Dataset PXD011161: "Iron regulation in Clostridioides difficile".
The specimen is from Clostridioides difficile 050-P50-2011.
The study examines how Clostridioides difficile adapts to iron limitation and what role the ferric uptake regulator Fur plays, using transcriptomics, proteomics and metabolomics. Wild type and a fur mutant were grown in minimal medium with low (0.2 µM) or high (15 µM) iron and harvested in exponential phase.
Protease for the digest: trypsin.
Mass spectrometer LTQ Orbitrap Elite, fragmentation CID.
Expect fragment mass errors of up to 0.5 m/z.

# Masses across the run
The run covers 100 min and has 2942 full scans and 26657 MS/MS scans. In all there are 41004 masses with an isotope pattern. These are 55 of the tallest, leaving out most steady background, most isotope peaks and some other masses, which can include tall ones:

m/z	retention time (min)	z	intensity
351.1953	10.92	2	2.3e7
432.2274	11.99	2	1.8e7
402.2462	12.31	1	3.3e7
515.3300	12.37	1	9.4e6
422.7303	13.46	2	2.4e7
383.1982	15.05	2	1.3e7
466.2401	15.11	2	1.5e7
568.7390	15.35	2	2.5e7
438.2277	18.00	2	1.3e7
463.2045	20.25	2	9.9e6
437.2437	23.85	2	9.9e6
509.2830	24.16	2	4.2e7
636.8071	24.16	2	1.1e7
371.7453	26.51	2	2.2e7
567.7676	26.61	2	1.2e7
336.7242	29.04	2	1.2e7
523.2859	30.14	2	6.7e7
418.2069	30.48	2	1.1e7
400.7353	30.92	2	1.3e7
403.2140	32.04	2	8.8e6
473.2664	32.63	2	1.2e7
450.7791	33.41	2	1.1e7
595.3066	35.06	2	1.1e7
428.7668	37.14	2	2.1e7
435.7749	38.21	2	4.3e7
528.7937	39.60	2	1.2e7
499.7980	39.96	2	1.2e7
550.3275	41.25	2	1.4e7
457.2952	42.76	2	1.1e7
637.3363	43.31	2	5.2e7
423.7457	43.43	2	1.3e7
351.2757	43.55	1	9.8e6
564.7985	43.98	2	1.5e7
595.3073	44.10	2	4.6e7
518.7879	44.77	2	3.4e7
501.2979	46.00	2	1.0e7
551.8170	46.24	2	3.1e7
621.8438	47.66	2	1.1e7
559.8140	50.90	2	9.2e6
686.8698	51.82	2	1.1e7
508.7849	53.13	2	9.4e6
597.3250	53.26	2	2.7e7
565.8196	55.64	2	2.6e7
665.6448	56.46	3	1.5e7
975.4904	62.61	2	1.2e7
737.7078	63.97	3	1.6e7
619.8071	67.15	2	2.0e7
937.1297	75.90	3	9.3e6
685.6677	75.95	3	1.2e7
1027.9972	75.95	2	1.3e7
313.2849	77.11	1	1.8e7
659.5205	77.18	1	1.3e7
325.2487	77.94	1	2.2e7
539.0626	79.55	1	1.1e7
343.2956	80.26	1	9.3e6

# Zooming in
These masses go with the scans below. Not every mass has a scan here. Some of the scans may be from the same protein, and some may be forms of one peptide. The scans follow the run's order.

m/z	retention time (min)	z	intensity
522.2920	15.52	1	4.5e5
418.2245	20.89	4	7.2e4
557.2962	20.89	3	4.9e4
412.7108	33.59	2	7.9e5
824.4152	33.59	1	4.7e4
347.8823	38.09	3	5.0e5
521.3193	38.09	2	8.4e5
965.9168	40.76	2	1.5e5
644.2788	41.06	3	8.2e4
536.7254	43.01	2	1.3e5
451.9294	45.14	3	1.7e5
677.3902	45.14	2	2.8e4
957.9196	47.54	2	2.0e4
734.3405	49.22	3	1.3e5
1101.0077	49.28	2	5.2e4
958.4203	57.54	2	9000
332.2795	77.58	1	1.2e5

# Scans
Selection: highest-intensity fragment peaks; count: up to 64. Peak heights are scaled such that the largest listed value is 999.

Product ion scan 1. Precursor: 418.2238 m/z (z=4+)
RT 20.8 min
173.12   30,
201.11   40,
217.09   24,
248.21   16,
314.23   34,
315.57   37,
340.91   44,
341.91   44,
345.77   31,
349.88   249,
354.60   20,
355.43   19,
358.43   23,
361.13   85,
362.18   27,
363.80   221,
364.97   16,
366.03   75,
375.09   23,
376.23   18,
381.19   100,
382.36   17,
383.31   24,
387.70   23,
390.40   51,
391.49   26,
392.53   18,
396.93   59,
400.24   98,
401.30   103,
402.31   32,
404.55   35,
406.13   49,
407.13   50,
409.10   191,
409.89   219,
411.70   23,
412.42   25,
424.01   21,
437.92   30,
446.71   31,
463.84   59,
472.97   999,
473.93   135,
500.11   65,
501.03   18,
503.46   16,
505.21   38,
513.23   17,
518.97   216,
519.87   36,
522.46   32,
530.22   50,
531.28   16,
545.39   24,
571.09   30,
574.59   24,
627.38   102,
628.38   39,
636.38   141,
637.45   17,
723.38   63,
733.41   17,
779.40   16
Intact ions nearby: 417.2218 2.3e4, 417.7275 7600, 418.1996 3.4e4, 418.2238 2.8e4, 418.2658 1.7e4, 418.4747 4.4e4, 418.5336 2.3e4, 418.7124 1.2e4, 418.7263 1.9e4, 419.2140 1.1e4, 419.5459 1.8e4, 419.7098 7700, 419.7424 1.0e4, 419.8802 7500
Sequence: ATNENPVVDTKPEKK (confidence 0.98)
Labelled peaks: 173.12 [b2], 363.80 [b7++], 381.19 [y10+++], 472.97 [y8++], 522.46 [y9++], 530.22 [b5], 531.28 [b5 isotope], 627.38 [b6], 628.38 [b6 isotope]

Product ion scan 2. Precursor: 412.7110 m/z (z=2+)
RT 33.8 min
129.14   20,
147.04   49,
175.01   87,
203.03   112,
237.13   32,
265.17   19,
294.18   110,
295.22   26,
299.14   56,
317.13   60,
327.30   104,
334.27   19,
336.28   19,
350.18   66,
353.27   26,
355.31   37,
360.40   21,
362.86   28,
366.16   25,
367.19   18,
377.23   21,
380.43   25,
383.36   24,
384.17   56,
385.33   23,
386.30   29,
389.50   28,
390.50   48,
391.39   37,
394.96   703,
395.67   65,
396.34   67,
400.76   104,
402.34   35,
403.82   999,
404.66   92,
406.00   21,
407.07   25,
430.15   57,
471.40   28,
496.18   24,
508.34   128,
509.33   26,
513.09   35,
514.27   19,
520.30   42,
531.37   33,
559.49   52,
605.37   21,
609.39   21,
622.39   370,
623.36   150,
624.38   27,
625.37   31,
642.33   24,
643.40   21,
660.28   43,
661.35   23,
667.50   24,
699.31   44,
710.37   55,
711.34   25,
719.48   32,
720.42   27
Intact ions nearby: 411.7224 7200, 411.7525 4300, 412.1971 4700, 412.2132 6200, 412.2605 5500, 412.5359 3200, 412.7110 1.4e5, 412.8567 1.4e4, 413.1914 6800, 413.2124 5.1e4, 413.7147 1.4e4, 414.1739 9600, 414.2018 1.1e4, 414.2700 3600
Sequence: DSNLTFK (confidence 0.99)
Labelled peaks: 129.14 [y1-H2O], 147.04 [y1], 175.01 [a2], 203.03 [b2], 294.18 [y2], 299.14 [b3-H2O], 317.13 [b3], 377.23 [y3-H2O], 403.82 [p-H2O++], 430.15 [b4], 508.34 [y4], 509.33 [y4 isotope], 531.37 [b5], 605.37 [y5-NH3], 622.39 [y5], 623.36 [y5 isotope], 660.28 [b6-H2O]

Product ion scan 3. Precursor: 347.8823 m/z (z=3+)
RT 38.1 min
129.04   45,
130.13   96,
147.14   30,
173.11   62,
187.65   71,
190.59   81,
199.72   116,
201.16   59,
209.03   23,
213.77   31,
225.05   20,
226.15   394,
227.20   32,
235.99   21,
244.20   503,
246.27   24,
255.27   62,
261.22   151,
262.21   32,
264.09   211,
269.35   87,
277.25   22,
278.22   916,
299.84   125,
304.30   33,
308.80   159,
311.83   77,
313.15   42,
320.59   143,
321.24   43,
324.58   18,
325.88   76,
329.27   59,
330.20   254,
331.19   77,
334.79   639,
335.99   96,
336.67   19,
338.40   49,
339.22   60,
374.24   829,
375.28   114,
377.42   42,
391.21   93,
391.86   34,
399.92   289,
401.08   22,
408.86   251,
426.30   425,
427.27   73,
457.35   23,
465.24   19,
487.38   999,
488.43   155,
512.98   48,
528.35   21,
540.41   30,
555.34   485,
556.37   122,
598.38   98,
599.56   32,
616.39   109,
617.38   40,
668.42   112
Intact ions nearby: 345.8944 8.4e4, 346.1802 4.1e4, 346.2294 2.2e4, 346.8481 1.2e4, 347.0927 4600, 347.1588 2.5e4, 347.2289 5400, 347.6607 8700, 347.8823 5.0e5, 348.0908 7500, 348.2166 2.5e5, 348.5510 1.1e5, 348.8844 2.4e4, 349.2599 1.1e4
Sequence: KPSIELLNK (confidence 0.99)
Labelled peaks: 130.13 [y1-NH3], 147.14 [y1], 213.77 [b4++], 226.15 [b2], 244.20 [y4++], 261.22 [y2], 269.35 [b5-H2O++], 278.22 [b5++], 299.84 [y5-H2O++], 308.80 [y5++], 313.15 [b3], 334.79 [b6++], 374.24 [y3], 375.28 [y3 isotope], 391.21 [b7++], 399.92 [y7-H2O++], 408.86 [y7++], 426.30 [b4], 427.27 [b4 isotope], 457.35 [y8++], 487.38 [y4], 488.43 [y4 isotope], 555.34 [b5], 556.37 [b5 isotope], 598.38 [y5-H2O], 599.56 [y5-H2O isotope], 616.39 [y5], 617.38 [y5 isotope], 668.42 [b6]

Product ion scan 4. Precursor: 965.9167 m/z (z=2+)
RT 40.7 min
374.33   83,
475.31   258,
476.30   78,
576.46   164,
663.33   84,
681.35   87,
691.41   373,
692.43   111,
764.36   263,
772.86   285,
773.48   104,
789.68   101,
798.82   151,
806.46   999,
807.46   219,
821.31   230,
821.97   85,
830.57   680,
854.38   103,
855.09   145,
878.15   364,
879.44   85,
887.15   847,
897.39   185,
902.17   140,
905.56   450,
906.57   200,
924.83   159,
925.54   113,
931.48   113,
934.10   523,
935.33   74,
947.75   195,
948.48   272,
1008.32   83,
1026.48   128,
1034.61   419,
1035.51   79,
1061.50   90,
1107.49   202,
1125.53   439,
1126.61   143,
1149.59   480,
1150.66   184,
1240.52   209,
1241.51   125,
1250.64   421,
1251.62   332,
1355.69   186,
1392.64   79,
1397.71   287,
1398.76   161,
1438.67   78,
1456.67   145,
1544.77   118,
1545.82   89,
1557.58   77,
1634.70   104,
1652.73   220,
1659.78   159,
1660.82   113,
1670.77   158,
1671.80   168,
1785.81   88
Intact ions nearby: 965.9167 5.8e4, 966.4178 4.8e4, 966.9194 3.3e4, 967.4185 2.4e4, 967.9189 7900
Sequence: SAIDM(ox)M(ox)TDEVDDTTINK (confidence 0.99)
Labelled peaks: 374.33 [y3], 475.31 [y4], 476.30 [y4 isotope], 576.46 [y5], 663.33 [b6-H2O], 681.35 [b6], 691.41 [y6], 692.43 [y6 isotope], 764.36 [b7-H2O], 772.86 [y13++], 806.46 [y7], 807.46 [y7 isotope], 830.57 [y14++], 878.15 [y15-H2O++], 879.44 [b8-H2O], 887.15 [y15++], 897.39 [b8], 905.56 [y8], 906.57 [y8 isotope], 1026.48 [b9], 1034.61 [y9], 1035.51 [y9 isotope], 1107.49 [b10-H2O], 1125.53 [b10], 1126.61 [b10 isotope], 1149.59 [y10], 1150.66 [y10 isotope], 1240.52 [b11], 1241.51 [b11 isotope], 1250.64 [y11], 1251.62 [y11 isotope], 1355.69 [b12], 1397.71 [y12], 1398.76 [y12 isotope], 1438.67 [b13-H2O], 1456.67 [b13], 1544.77 [y13], 1545.82 [y13 isotope], 1557.58 [b14], 1652.73 [b15-H2O], 1659.78 [y14], 1660.82 [y14 isotope], 1670.77 [b15], 1671.80 [b15 isotope]

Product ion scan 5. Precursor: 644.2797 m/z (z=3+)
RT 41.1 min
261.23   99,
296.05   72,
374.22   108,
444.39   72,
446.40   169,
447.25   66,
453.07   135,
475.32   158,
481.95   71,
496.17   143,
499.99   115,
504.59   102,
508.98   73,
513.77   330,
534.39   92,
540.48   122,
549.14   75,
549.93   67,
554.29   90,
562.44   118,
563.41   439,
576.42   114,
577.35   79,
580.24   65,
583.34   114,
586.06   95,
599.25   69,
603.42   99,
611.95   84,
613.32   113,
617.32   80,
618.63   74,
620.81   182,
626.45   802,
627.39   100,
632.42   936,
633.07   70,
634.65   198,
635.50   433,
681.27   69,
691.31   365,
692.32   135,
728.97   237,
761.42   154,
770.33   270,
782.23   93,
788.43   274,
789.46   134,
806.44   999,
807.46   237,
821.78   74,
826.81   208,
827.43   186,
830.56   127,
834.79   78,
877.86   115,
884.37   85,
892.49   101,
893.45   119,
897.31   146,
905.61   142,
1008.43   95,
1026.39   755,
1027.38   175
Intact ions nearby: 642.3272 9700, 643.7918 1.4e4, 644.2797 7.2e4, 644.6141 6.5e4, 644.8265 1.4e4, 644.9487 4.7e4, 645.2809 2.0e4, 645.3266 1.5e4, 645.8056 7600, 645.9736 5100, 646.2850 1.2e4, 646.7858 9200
Same neutral mass as scan 4, in a different charge state and at about the same time. Shared peaks include scan 4's b9, y3, y4, y5, y6, y7, y8 and y14++.
Sequence: SAIDM(ox)M(ox)TDEVDDTTINK (confidence 0.99)
Labelled peaks: 261.23 [y2], 374.22 [y3], 444.39 [y8-H2O++], 475.32 [y4], 508.98 [y9-H2O++], 513.77 [b9++], 534.39 [b5], 554.29 [b10-H2O++], 563.41 [b10++], 576.42 [y5], 611.95 [b11-H2O++], 620.81 [b11++], 681.27 [b6], 691.31 [y6], 692.32 [y6 isotope], 728.97 [b13++], 770.33 [b14-H2O++], 788.43 [y7-H2O], 789.46 [y7-H2O isotope], 806.44 [y7], 807.46 [y7 isotope], 826.81 [b15-H2O++], 830.56 [y14++], 897.31 [b8], 905.61 [y8], 1008.43 [b9-H2O], 1026.39 [b9], 1027.38 [b9 isotope]

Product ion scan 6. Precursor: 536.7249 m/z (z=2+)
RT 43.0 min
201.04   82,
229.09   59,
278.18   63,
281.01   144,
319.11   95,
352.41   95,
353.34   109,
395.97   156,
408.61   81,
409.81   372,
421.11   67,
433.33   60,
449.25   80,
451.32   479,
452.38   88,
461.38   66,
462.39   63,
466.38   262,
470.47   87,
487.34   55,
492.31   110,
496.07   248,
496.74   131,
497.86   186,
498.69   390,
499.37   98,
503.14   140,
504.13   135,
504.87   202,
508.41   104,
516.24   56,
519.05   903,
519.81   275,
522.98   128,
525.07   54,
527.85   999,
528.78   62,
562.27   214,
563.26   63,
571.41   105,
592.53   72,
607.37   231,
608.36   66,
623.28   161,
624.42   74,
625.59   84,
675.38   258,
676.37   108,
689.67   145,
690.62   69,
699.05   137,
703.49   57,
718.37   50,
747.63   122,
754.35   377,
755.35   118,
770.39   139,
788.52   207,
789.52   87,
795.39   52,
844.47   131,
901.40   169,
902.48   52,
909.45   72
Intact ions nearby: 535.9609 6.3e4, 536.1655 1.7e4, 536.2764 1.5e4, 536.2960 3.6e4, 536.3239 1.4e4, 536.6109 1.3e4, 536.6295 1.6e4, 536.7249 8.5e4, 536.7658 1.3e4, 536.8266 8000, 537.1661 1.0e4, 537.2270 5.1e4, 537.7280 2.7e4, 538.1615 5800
Sequence: GNM(ox)FDDVMK (confidence 0.99)
Labelled peaks: 278.18 [y2], 319.11 [b3], 449.25 [b4-NH3], 451.32 [y7++], 466.38 [b4], 492.31 [y4], 508.41 [y8++], 527.85 [p-H2O++], 607.37 [y5], 608.36 [y5 isotope], 754.35 [y6], 755.35 [y6 isotope], 795.39 [b7], 901.40 [y7], 902.48 [y7 isotope], 909.45 [b8-NH3]

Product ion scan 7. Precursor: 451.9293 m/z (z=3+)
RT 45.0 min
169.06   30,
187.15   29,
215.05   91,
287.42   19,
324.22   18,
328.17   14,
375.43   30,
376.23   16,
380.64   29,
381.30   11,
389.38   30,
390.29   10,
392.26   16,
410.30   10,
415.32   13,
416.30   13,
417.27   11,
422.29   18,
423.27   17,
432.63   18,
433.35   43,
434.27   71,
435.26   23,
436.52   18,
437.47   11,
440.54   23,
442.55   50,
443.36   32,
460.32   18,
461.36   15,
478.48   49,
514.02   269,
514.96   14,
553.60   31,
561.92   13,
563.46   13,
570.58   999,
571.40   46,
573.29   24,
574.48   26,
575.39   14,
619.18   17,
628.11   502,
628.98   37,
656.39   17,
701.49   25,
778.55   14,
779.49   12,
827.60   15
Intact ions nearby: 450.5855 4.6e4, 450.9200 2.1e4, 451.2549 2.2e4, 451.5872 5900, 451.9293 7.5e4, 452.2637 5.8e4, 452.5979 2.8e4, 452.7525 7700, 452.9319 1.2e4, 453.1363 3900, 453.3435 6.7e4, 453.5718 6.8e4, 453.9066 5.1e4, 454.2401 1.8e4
Sequence: VDIAKPNLNIEK (confidence 0.95)
Labelled peaks: 187.15 [a2], 215.05 [b2], 389.38 [y3], 390.29 [y3 isotope], 478.48 [y8++], 514.02 [y9++], 570.58 [y10++], 628.11 [y11++]

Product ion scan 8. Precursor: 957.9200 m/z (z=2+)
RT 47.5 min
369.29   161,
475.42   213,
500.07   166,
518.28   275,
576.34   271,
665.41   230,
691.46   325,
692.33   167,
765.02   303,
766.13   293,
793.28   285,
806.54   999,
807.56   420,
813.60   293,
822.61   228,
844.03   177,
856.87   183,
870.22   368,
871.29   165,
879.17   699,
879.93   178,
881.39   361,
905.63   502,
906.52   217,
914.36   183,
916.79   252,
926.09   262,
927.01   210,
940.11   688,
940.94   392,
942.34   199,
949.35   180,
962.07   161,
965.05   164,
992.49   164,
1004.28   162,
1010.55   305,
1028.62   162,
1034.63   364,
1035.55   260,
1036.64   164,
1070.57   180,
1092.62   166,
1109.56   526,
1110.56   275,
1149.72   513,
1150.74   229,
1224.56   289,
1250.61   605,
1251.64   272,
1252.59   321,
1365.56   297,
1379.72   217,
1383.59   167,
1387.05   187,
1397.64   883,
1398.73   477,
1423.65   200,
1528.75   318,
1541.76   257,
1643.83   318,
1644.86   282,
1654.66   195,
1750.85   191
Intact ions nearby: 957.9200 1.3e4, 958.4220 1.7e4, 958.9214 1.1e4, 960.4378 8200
Relative to scan 5, the neutral mass is about 15.99 Da lighter. The peaks in common include that scan's y4, y5, y6, y7 and y8. Moved by the same mass, divided by the ion's charge: that scan's b5 to 518.28, b6 to 665.41, b8 to 881.39, b9 to 1010.55, y14++ to 822.61.
Sequence: SAIDMM(ox)TDEVDDTTINK (confidence 0.98)
Labelled peaks: 369.29 [b4-H2O], 475.42 [y4], 518.28 [b5], 576.34 [y5], 665.41 [b6], 691.46 [y6], 692.33 [y6 isotope], 765.02 [y13++], 806.54 [y7], 807.56 [y7 isotope], 813.60 [y14-H2O++], 822.61 [y14++], 879.17 [y15++], 881.39 [b8], 905.63 [y8], 906.52 [y8 isotope], 949.35 [p-H2O++], 992.49 [b9-H2O], 1010.55 [b9], 1034.63 [y9], 1035.55 [y9 isotope], 1109.56 [b10], 1110.56 [b10 isotope], 1149.72 [y10], 1150.74 [y10 isotope], 1224.56 [b11], 1250.61 [y11], 1251.64 [y11 isotope], 1379.72 [y12-H2O], 1397.64 [y12], 1398.73 [y12 isotope], 1528.75 [y13], 1541.76 [b14], 1643.83 [y14], 1644.86 [y14 isotope], 1654.66 [b15], 1750.85 [b16-H2O]

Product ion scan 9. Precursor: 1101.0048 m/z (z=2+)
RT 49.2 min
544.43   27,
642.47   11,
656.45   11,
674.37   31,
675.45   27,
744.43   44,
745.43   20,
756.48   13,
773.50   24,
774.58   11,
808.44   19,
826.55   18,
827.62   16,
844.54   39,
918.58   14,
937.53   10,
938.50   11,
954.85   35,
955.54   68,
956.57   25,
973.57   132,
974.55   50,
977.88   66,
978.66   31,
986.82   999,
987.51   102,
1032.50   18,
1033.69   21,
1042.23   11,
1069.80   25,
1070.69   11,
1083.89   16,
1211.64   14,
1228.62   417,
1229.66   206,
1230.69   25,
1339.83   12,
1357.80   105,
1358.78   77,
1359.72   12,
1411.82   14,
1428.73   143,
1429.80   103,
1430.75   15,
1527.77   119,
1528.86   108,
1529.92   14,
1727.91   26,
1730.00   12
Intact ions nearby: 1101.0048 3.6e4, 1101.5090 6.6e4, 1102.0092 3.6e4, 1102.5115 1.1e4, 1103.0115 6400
Sequence: TQPM(ox)SIVAEPVNEDYSNYK (confidence 0.99)
Labelled peaks: 544.43 [b5-NH3], 756.48 [b7-NH3], 773.50 [b7], 774.58 [b7 isotope], 844.54 [b8], 955.54 [b9-H2O], 973.57 [b9], 974.55 [b9 isotope], 986.82 [y17++], 1032.50 [y8], 1228.62 [y10], 1229.66 [y10 isotope], 1357.80 [y11], 1358.78 [y11 isotope], 1428.73 [y12], 1429.80 [y12 isotope], 1527.77 [y13 or b14], 1727.91 [y15]

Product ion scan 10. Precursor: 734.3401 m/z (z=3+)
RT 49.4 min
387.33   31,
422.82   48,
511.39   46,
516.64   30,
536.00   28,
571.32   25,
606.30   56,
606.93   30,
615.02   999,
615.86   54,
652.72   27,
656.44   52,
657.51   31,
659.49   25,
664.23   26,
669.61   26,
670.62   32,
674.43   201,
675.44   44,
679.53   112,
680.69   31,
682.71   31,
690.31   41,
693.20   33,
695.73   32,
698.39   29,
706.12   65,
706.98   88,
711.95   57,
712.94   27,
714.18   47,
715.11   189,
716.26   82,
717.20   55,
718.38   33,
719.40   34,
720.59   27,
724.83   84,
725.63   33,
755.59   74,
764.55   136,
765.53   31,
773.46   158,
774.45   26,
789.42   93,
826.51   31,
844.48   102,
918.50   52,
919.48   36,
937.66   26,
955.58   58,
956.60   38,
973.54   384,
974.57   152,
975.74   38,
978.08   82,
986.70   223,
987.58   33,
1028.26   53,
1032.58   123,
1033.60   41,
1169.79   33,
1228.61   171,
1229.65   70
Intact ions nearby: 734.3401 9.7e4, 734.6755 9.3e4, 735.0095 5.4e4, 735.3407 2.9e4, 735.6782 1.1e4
The same neutral mass as scan 9, at another charge and at about the same time. The peaks in common include that scan's b7, b8, b9, y8, y10 and y17++.
Sequence: TQPM(ox)SIVAEPVNEDYSNYK (confidence 0.99)
Labelled peaks: 511.39 [y4], 615.02 [y10++], 674.43 [b6 or y5], 679.53 [y11++], 706.98 [b13++], 715.11 [y12++], 764.55 [y13++ or b14++], 773.46 [b7], 774.45 [b7 isotope], 789.42 [y6], 826.51 [b8-H2O], 844.48 [b8], 918.50 [y7], 919.48 [y7 isotope], 973.54 [b9], 974.57 [b9 isotope], 986.70 [y17++], 1032.58 [y8], 1033.60 [y8 isotope], 1169.79 [b11], 1228.61 [y10], 1229.65 [y10 isotope]

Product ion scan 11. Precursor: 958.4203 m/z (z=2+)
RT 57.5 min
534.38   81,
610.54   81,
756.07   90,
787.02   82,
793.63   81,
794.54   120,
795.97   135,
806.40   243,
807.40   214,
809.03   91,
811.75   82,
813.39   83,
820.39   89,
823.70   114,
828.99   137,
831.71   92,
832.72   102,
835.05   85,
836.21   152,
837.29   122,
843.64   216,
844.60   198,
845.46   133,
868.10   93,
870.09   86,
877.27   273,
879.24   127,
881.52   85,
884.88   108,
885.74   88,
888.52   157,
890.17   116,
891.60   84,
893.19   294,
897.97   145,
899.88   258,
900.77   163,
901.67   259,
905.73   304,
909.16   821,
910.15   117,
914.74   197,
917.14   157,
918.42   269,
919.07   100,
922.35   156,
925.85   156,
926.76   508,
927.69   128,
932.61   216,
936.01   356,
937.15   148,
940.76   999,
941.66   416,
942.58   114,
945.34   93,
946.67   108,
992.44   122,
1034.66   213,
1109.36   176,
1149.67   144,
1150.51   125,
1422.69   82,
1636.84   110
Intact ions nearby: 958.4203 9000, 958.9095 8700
Sequence: SAIDM(ox)MTDEVDDTTINK isolated at M+1 (confidence 0.50); else SAIDMM(ox)TDEVDDTTINK isolated at M+1 (confidence 0.35)
The doubt is over which residue is modified.
Labelled peaks under the best match: 534.38 [b5], 806.40 [y7], 879.24 [y15++], 881.52 [b8], 888.52 [y8-NH3], 905.73 [y8], 914.74 [y16++], 992.44 [b9-H2O], 1034.66 [y9], 1109.36 [b10], 1149.67 [y10], 1150.51 [y10 isotope], 1422.69 [b13-H2O], 1636.84 [b15-H2O]

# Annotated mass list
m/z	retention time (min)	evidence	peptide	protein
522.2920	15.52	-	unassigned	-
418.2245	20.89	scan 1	ATNENPVVDTKPEKK	DNA translocase FtsK (A0A9P3U0Q1)
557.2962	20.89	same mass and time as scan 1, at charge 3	ATNENPVVDTKPEKK	DNA translocase FtsK (A0A9P3U0Q1)
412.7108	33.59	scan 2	DSNLTFK	DNA translocase FtsK (A0A9P3U0Q1)
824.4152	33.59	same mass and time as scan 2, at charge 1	DSNLTFK	DNA translocase FtsK (A0A9P3U0Q1)
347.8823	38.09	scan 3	KPSIELLNK	DNA translocase FtsK (A0A9P3U0Q1)
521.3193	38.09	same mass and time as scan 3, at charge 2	KPSIELLNK	DNA translocase FtsK (A0A9P3U0Q1)
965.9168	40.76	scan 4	SAIDM(ox)M(ox)TDEVDDTTINK	DNA translocase FtsK (A0A9P3U0Q1)
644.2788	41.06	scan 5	SAIDM(ox)M(ox)TDEVDDTTINK	DNA translocase FtsK (A0A9P3U0Q1)
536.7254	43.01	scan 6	GNM(ox)FDDVMK	DNA translocase FtsK (A0A9P3U0Q1)
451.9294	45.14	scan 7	VDIAKPNLNIEK	DNA translocase FtsK (A0A9P3U0Q1)
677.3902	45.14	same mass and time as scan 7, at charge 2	VDIAKPNLNIEK	DNA translocase FtsK (A0A9P3U0Q1)
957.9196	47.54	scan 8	SAIDMM(ox)TDEVDDTTINK	DNA translocase FtsK (A0A9P3U0Q1)
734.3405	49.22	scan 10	TQPM(ox)SIVAEPVNEDYSNYK	DNA translocase FtsK (A0A9P3U0Q1)
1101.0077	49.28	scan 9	TQPM(ox)SIVAEPVNEDYSNYK	DNA translocase FtsK (A0A9P3U0Q1)
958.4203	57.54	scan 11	SAIDM(ox)MTDEVDDTTINK isolated at M+1 (site uncertain)	DNA translocase FtsK (A0A9P3U0Q1)
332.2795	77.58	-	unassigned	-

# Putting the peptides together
- Scans 1, 2, 3, 4, 5, 6, 7, 8, 9, 10 and 11: 7 peptides of DNA translocase FtsK (KRQ00_000517, A0A9P3U0Q1). These scans cover residues 118-126, 190-196, 205-221 and 292-346 of its 804 residues.